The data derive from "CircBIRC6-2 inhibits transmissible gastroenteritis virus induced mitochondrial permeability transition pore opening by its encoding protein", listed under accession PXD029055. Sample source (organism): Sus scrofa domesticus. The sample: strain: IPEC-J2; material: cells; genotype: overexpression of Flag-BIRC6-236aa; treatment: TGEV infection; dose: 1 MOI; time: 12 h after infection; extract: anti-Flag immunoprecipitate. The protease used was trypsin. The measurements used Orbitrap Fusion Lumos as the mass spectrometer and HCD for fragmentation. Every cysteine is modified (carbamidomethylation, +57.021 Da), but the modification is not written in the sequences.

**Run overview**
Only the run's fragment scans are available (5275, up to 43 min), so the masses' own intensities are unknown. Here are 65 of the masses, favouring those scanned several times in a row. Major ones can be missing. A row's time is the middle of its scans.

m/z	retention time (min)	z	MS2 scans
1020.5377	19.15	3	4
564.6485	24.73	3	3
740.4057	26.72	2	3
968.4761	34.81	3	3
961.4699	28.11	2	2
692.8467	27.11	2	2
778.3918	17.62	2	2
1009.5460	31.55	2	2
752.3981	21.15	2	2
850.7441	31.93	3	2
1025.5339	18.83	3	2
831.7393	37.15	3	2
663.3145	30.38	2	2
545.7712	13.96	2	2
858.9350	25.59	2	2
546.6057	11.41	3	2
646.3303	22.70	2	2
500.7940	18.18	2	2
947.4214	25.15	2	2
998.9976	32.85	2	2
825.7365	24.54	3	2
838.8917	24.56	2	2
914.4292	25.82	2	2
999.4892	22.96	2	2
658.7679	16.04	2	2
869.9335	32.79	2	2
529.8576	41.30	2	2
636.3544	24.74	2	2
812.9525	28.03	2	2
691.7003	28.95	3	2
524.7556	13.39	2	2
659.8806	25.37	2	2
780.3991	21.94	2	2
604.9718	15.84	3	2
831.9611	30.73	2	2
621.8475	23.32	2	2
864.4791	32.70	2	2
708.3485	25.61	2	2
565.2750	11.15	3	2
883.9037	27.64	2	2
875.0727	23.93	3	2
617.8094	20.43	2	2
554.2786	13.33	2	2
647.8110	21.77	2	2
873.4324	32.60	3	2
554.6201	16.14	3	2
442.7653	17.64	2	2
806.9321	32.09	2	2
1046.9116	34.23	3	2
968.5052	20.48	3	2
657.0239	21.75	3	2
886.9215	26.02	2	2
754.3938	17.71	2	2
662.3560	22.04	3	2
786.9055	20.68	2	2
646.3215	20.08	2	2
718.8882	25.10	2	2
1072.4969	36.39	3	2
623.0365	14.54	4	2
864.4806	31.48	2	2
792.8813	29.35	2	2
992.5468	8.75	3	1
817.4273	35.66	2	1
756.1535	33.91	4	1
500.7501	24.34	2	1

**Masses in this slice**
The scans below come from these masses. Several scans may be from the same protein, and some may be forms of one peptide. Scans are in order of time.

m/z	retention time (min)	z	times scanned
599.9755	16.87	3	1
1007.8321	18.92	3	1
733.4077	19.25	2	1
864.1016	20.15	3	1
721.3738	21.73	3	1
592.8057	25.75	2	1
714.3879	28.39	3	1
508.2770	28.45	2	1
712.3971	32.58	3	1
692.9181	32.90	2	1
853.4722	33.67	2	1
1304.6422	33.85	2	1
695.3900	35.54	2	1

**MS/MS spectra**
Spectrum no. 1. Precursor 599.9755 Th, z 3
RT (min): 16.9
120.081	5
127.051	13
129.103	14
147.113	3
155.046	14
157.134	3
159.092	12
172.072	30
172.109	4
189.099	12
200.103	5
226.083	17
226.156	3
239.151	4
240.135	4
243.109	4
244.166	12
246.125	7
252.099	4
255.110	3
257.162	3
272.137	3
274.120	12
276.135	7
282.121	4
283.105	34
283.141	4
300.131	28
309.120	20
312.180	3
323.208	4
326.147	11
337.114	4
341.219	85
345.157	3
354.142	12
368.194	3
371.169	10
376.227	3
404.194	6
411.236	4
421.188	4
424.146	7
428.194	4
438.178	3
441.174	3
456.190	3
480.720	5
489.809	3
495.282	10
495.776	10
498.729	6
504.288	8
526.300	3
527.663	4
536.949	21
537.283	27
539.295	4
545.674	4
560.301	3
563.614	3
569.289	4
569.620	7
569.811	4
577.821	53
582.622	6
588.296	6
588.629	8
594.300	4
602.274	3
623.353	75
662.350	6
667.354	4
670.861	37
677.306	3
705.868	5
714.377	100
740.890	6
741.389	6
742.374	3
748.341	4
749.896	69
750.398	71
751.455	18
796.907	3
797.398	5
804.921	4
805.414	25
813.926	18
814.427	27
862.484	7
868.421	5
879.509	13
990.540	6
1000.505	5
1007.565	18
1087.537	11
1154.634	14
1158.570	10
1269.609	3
Explained peaks: no assignments
Best match: unknown

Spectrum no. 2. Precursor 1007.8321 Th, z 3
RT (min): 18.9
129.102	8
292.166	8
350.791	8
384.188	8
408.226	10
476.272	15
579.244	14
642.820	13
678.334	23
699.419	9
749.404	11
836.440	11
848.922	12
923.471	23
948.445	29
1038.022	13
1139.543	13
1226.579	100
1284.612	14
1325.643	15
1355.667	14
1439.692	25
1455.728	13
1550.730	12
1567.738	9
Explained peaks: 476.272: y4; 749.404: y7; 836.440: y8; 923.471: y9; 1139.543: y11; 1226.579: y12; 1325.643: y13; 1439.692: y14; 1567.738: y15; 579.244: b5; 948.445: b9; 1284.612: b13; 642.820: b13++; 1355.667: b14; 678.334: b14++; 848.922: b17++; 129.102: y1-H2O; 1550.730: y15-NH3; 292.166: internal YK; 408.226: internal PPAAA
Best match: TGQEYKPGSPPAAAVQNVSSESSSSVLESK
Reliability: 0.90
Other candidates: nothing close
Protein: Prolyl-tRNA synthetase (A0A8D1F682)

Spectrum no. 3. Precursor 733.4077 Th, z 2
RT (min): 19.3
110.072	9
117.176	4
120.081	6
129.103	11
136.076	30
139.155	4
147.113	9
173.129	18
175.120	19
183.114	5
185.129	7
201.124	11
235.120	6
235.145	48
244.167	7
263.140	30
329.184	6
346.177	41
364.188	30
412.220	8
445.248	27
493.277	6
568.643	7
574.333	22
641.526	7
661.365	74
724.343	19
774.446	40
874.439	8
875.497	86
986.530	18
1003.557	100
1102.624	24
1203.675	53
Explained peaks: 175.120: y1; 574.333: y6; 661.365: y7; 774.446: y8; 875.497: y9; 1003.557: y10; 1102.624: y11; 1203.675: y12; 263.140: b2; 364.188: b3; 986.530: y10-NH3; 493.277: y10-H2O++; 346.177: b3-H2O; 445.248: b4-H2O; 235.145: a2; 173.129: internal VT-CO; 183.114: internal VT-H2O; 185.129: internal AL; 201.124: internal VT; 329.184: internal TVQ; 136.076: imm. Y
Best match: YVTVQTISGTGALR
Reliability: 0.99
Other candidates: nothing close
Protein: Aspartate aminotransferase, mitochondrial (GOT2, P00506)

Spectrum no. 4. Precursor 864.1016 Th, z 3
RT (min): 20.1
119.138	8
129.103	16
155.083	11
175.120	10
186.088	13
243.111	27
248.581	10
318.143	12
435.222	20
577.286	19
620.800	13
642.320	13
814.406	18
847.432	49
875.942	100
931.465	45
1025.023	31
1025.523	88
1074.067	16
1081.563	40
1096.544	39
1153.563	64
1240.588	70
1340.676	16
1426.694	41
Explained peaks: 435.222: y5; 814.406: y8; 1096.544: y11; 1153.563: y12; 577.286: y12++; 1240.588: y13; 620.800: y13++; 1426.694: y15; 847.432: y18++; 875.942: y19++; 1025.023: y22++; 1081.563: y23++; 129.103: y1-H2O; 931.465: y20-NH3++; 155.083: internal GP; 186.088: internal GQ; 243.111: internal GGQ
Best match: GEGGQIGLQGPGLSVSGPQGHLESGSGK
Reliability: 0.90
Other candidates: nothing close
Protein: AHNAK nucleoprotein (A0A4X1VKL9)

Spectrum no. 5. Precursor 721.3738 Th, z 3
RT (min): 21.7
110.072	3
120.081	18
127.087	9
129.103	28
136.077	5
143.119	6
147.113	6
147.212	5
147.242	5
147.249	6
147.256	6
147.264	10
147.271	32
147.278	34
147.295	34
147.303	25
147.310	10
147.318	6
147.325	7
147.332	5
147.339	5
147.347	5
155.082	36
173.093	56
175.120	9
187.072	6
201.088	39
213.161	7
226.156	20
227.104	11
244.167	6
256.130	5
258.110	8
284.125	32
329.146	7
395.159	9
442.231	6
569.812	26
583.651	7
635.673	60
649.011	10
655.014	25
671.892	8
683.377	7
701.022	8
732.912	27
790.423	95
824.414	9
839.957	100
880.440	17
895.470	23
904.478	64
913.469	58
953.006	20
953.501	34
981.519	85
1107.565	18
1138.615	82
Explained peaks: 147.113: y1; 244.167: y2; 913.469: y9; 1138.615: y11; 569.812: y11++; 683.377: y13++; 732.912: y14++; 790.423: y15++; 839.957: y16++; 904.478: y17++; 953.006: y18++; 635.673: y18+++; 981.519: y19++; 201.088: b2; 258.110: b3; 129.103: y1-H2O; 226.156: y2-H2O; 173.093: a2; 127.087: internal GP-CO; 155.082: internal GP; 187.072: internal EG; 227.104: internal PE; 284.125: internal EGP; 329.146: internal DVN; 442.231: internal DVNL; 953.501: y18++ isotope
Best match: AEGPEVDVNLPKPDVDVSGPK
Reliability: 0.99
Other candidates: nothing close
Protein: AHNAK nucleoprotein (A0A4X1VKL9)

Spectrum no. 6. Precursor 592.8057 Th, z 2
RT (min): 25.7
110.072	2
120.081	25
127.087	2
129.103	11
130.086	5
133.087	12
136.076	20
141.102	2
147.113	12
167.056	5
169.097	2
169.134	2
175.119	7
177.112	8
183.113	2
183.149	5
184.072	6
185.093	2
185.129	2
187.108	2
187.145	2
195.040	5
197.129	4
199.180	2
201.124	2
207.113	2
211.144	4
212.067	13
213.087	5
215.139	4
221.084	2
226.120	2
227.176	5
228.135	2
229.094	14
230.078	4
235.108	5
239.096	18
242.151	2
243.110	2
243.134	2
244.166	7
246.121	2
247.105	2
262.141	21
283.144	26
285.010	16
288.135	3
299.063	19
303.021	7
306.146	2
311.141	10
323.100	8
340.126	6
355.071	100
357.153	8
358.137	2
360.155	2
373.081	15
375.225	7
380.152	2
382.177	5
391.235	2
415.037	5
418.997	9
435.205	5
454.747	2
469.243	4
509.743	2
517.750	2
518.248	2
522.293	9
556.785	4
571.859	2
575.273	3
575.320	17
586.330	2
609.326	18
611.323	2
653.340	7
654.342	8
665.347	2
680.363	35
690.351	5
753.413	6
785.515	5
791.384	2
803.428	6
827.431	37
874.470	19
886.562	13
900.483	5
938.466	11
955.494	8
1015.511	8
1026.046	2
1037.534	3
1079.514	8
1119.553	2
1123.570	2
Explained peaks: 147.113: y1; 244.166: y2; 391.235: y3; 575.320: y5; 690.351: y6; 803.428: y7; 874.470: y8; 1037.534: y9; 311.141: b2; 382.177: b3; 129.103: y1-H2O; 130.086: y1-NH3; 283.144: a2; 120.081: imm. F; 136.076: imm. Y
Best match: FYALDPSFPK
Reliability: 0.99
Other candidates: nothing close
Protein: tRNA (cytosine(34)-C(5))-methyltransferase (NSUN2, A0A5G2QSP5)

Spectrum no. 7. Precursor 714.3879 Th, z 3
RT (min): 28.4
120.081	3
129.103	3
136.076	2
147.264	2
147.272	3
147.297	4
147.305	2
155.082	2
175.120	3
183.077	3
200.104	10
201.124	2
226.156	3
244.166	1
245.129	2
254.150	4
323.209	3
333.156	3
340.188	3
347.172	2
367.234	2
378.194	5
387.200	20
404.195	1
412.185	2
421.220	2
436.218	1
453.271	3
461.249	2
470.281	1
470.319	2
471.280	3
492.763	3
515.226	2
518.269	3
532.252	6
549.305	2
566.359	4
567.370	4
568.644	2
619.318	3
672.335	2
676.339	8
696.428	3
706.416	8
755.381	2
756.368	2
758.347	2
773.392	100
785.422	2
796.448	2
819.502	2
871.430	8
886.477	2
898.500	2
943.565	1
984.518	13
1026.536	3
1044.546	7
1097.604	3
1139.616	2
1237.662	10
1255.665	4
Explained peaks: 175.120: y1; 461.249: y4; 518.269: y5; 619.318: y6; 676.339: y7; 773.392: y8; 387.200: y8++; 886.477: y9; 1044.546: y11; 200.104: b2; 347.172: b3; 404.195: b4; 532.252: b5; 758.347: b7; 871.430: b8; 984.518: b9; 1097.604: b10; 1255.665: b12; 755.381: y8-H2O; 756.368: y8-NH3; 378.194: y8-H2O++; 1026.536: y11-H2O; 1139.616: y12-H2O; 796.448: y16-H2O++; 183.077: b2-NH3; 515.226: b5-NH3; 1237.662: b12-H2O; 155.082: internal PG; 333.156: internal QFG; 340.188: internal PEI; 412.185: internal GQPE; 453.271: internal PEIL; 566.359: internal PEILL; 120.081: imm. F
Best match: AQFGQPEILLGTIPGTGGTQR
Reliability: 0.99
Other candidates: nothing close
Protein: Enoyl-CoA hydratase, mitochondrial (A0A8D0VUG3)

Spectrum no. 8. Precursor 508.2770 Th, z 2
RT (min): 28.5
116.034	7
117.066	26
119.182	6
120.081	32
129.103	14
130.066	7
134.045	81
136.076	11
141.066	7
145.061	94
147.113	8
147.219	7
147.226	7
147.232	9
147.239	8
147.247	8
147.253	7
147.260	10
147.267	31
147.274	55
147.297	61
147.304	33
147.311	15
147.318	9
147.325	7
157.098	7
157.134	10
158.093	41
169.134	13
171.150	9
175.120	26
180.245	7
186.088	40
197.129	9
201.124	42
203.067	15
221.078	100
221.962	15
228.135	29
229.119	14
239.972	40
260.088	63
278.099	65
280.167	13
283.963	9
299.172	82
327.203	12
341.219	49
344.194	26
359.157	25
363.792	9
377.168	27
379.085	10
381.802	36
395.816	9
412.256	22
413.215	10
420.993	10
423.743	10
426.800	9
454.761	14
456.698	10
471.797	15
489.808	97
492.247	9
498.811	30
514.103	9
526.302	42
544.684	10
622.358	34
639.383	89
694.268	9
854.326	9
Explained peaks: 134.045: y1; 221.078: y2; 278.099: y3; 377.168: y4; 186.088: b2; 299.172: b3; 412.256: b4; 526.302: b5; 639.383: b6; 116.034: y1-H2O; 203.067: y2-H2O; 260.088: y3-H2O; 359.157: y4-H2O; 622.358: b6-NH3; 158.093: a2; 327.203: internal NLV; 341.219: internal LLN
Best match: NALLNLVGSD
Reliability: 0.99
Other candidates: nothing close
Protein: Annexin (A0A8D1EG71)

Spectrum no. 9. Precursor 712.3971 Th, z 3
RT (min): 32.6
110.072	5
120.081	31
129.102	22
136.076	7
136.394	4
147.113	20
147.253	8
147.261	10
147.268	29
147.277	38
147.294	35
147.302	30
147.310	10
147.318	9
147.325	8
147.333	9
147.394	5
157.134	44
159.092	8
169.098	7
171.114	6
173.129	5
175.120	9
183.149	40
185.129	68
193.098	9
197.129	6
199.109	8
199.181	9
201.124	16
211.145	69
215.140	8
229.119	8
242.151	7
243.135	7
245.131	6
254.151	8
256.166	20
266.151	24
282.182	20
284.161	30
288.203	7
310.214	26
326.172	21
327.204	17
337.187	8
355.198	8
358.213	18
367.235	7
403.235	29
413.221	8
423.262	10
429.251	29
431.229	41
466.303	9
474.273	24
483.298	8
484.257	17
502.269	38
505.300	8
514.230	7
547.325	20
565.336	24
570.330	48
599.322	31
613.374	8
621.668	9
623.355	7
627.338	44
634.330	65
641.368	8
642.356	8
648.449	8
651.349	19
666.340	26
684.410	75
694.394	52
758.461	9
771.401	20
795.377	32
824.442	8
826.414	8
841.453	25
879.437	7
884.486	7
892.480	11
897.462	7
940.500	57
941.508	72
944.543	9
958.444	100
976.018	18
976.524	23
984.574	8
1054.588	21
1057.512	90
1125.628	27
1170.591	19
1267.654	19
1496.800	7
Explained peaks: 147.113: y1; 505.300: y5; 642.356: y6; 771.401: y7; 884.486: y8; 941.508: y9; 1054.588: y10; 1125.628: y11; 841.453: y15++; 940.500: y17++; 627.338: y17+++; 976.018: y18++; 185.129: b2; 256.166: b3; 129.102: y1-H2O; 201.124: y4-NH3++; 879.437: b8-H2O; 157.134: a2; 242.151: internal ALG; 282.182: internal LAP; 514.230: internal PTWE; 110.072: imm. H; 159.092: imm. W; 976.524: y18++ isotope
Best match: ALAPTWEQLALGLEHSATVK
Reliability: 0.90
Other candidates: nothing close
Protein: Thioredoxin domain-containing protein 5 (A0A8D1RMH6)

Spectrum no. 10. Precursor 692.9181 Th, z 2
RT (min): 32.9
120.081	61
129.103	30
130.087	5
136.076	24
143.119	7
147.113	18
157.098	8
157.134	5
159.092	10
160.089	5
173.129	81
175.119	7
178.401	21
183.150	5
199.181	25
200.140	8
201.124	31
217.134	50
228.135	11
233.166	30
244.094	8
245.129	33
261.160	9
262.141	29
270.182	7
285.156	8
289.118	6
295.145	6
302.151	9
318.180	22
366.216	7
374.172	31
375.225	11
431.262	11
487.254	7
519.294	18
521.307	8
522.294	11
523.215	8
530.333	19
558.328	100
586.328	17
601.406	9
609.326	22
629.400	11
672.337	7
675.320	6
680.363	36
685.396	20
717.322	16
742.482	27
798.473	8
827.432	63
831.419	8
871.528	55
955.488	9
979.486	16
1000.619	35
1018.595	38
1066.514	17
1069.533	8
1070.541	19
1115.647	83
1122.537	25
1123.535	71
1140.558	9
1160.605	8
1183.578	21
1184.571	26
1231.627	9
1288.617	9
Explained peaks: 147.113: y1; 261.160: y2; 318.180: y3; 431.262: y4; 530.333: y5; 629.400: y6; 742.482: y7; 871.528: y8; 1018.595: y9; 1115.647: y10; 558.328: y10++; 157.098: b2; 270.182: b3; 130.087: y1-NH3; 129.103: a2; 285.156: internal IGN; 374.172: internal PFE; 487.254: internal LPFE; 586.328: internal PFELV; 685.396: internal PFELVV; 120.081: imm. F
Best match: VGLPFELVVIGNK
Reliability: 0.99
Other candidates: nothing close
Protein: CD109 molecule (A0A8D1YUA6)

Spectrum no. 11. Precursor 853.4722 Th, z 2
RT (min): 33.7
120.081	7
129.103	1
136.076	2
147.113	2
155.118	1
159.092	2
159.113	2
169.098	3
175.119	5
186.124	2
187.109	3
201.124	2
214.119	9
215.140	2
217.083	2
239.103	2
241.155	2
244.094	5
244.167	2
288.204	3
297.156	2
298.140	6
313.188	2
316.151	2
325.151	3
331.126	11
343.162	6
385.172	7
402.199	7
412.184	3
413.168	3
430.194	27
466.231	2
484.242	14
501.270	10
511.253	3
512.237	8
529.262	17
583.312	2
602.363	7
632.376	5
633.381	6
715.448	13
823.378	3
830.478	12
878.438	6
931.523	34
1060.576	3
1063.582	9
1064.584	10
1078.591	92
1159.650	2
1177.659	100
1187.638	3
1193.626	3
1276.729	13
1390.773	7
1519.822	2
Explained peaks: 175.119: y1; 288.204: y2; 602.363: y5; 715.448: y6; 830.478: y7; 931.523: y8; 1078.591: y9; 1177.659: y10; 1276.729: y11; 1390.773: y12; 1519.822: y13; 187.109: b2; 316.151: b3; 430.194: b4; 529.262: b5; 1060.576: y9-H2O; 1159.650: y10-H2O; 169.098: b2-H2O; 298.140: b3-H2O; 412.184: b4-H2O; 413.168: b4-NH3; 511.253: b5-H2O; 512.237: b5-NH3; 159.113: a2; 402.199: a4; 501.270: a5; 186.124: internal NV-CO; 201.124: internal SI; 214.119: internal NV; 217.083: internal SE; 244.094: internal EN; 313.188: internal NVV; 325.151: internal ENV-H2O; 331.126: internal SEN; 343.162: internal ENV; 120.081: imm. F
Best match: VSENVVFTDINSILR
Reliability: 0.90
Other candidates: nothing close
Protein: Prolyl-tRNA synthetase (A0A8D1F682)

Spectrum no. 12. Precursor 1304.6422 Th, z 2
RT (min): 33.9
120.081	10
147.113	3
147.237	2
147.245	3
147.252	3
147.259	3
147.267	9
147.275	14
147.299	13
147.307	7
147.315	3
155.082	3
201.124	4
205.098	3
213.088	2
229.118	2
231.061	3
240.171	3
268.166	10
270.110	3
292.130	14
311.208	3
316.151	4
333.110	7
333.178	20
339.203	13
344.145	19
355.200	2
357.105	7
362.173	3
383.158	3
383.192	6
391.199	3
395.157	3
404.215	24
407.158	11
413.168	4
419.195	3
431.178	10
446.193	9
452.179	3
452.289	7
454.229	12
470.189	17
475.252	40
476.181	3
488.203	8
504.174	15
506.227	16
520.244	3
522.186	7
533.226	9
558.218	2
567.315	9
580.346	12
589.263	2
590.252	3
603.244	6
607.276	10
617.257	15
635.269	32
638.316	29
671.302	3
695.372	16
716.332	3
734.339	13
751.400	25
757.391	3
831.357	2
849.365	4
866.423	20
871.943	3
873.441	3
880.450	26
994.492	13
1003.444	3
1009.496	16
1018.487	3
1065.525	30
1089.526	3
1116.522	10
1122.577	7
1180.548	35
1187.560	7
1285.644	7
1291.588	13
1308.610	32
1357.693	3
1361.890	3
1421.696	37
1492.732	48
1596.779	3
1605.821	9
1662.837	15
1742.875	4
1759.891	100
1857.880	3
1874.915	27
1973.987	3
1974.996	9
Explained peaks: 147.113: y1; 333.178: y3; 404.215: y4; 475.252: y5; 638.316: y6; 751.400: y7; 866.423: y8; 994.492: y9; 1065.525: y10; 1180.548: y11; 1308.610: y12; 1421.696: y13; 1492.732: y14; 1605.821: y15; 1662.837: y16; 1759.891: y17; 880.450: y17++; 1874.915: y18; 1973.987: y19; 231.061: b2; 344.145: b3; 431.178: b4; 488.203: b5; 635.269: b6; 734.339: b7; 849.365: b8; 1003.444: b10; 1116.522: b11; 1187.560: b12; 1291.588: y12-NH3; 1742.875: y17-NH3; 871.943: y17-NH3++; 413.168: b4-H2O; 470.189: b5-H2O; 617.257: b6-H2O; 716.332: b7-H2O; 831.357: b8-H2O; 316.151: a3; 607.276: a6; 155.082: internal PG; 201.124: internal LS; 205.098: internal GF; 213.088: internal DP; 229.118: internal DL; 268.166: internal PGL; 270.110: internal DPG; 292.130: internal SGF; 339.203: internal PGLA; 362.173: internal FVD; 383.192: internal DPGL; 391.199: internal SGFV; 419.195: internal GFVD; 452.289: internal PGLAL; 520.244: internal QDLY; 580.346: internal PGLALQ; 120.081: imm. F
Best match: DDLSGFVDPGLALQDAQDLYAAGEK
Reliability: 0.90
Other candidates: nothing close
Protein: Annexin (A0A8D1EG71)

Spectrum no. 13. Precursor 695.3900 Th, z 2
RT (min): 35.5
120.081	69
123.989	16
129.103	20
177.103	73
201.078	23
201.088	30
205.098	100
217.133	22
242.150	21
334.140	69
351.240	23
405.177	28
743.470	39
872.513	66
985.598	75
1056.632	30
Explained peaks: 743.470: y7; 872.513: y8; 985.598: y9; 1056.632: y10; 205.098: b2; 334.140: b3; 405.177: b4; 129.103: y1-H2O; 177.103: a2; 201.088: internal EA; 120.081: imm. F
Best match: GFEALEALEVALK
Reliability: 0.90
Other candidates: nothing close
Protein: Poly [ADP-ribose] polymerase (A0A8D1M8K1)

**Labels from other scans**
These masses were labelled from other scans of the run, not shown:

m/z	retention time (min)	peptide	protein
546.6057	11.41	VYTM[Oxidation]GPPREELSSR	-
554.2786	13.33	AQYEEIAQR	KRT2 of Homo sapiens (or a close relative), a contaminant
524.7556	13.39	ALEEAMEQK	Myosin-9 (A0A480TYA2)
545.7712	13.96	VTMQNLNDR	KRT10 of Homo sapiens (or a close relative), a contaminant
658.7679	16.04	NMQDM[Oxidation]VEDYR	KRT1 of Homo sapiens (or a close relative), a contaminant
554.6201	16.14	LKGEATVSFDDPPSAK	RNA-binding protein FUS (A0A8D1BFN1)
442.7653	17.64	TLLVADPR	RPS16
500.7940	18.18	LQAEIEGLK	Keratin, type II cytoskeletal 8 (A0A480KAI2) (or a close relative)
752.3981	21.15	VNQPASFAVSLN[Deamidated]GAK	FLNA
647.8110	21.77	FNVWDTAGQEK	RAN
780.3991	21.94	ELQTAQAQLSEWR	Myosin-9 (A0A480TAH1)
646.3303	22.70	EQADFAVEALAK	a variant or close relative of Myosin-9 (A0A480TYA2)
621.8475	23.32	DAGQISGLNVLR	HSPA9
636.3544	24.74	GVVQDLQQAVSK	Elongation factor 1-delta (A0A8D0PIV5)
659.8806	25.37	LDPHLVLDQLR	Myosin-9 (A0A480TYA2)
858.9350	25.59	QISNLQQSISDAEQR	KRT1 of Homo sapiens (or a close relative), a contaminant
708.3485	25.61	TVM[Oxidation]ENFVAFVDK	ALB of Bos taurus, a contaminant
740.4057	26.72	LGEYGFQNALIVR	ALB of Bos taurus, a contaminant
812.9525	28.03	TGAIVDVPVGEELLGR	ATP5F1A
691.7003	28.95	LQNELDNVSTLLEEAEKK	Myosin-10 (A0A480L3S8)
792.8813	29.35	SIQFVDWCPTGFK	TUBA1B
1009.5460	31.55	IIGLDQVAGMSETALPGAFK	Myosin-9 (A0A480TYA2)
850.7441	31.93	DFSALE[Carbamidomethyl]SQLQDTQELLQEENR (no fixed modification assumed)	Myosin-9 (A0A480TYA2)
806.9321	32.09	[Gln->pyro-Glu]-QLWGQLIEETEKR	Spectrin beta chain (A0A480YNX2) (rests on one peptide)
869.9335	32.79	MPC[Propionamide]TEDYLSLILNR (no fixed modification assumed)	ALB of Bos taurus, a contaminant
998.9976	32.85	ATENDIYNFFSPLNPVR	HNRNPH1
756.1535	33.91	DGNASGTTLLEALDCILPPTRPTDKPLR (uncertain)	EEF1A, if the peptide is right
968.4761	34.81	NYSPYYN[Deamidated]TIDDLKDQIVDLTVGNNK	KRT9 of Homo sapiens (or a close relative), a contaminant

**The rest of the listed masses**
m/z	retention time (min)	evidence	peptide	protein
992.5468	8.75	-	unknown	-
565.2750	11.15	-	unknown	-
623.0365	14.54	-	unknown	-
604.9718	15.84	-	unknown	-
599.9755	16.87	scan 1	unknown	-
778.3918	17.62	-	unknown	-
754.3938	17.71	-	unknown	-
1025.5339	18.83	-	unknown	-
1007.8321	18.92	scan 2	TGQEYKPGSPPAAAVQNVSSESSSSVLESK	Prolyl-tRNA synthetase (A0A8D1F682)
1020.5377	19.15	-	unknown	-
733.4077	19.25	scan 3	YVTVQTISGTGALR	GOT2
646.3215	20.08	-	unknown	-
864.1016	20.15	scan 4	GEGGQIGLQGPGLSVSGPQGHLESGSGK	AHNAK nucleoprotein (A0A4X1VKL9)
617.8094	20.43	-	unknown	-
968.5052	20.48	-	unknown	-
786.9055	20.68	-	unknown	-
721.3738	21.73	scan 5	AEGPEVDVNLPKPDVDVSGPK	AHNAK nucleoprotein (A0A4X1VKL9)
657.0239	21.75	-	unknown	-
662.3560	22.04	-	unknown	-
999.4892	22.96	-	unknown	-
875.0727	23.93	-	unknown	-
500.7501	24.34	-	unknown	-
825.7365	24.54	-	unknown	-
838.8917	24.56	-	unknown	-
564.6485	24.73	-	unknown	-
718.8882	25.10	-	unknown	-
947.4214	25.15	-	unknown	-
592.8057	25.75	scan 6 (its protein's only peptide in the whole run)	FYALDPSFPK	NSUN2 (rests on one peptide)
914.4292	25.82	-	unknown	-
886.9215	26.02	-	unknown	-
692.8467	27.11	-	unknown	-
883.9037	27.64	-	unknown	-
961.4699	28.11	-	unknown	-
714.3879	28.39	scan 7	AQFGQPEILLGTIPGTGGTQR	Enoyl-CoA hydratase, mitochondrial (A0A8D0VUG3)
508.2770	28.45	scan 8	NALLNLVGSD	Annexin (A0A8D1EG71)
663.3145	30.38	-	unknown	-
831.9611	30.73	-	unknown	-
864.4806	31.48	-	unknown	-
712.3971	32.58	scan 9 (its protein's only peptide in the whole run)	ALAPTWEQLALGLEHSATVK	Thioredoxin domain-containing protein 5 (A0A8D1RMH6) (rests on one peptide)
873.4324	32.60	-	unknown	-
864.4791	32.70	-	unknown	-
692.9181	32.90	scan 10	VGLPFELVVIGNK	CD109 molecule (A0A8D1YUA6)
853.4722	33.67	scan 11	VSENVVFTDINSILR	Prolyl-tRNA synthetase (A0A8D1F682)
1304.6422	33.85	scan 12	DDLSGFVDPGLALQDAQDLYAAGEK	Annexin (A0A8D1EG71)
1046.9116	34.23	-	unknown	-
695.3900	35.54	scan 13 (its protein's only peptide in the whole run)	GFEALEALEVALK	Poly [ADP-ribose] polymerase (A0A8D1M8K1) (rests on one peptide)
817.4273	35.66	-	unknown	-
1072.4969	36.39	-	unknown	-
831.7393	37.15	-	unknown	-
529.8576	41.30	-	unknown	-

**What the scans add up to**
- Scans 2 and 11: 2 peptides of Prolyl-tRNA synthetase (A0A8D1F682). These scans cover residues 67-81 and 820-849 of its 1527 residues.
- Scans 4 and 5: 2 peptides of AHNAK nucleoprotein (A0A4X1VKL9). These scans cover residues 724-744 and 5085-5112 of its 5347 residues.
- Scans 8 and 12: 2 peptides of Annexin (A0A8D1EG71). These scans cover residues 168-192 and 317-326 of its 327 residues.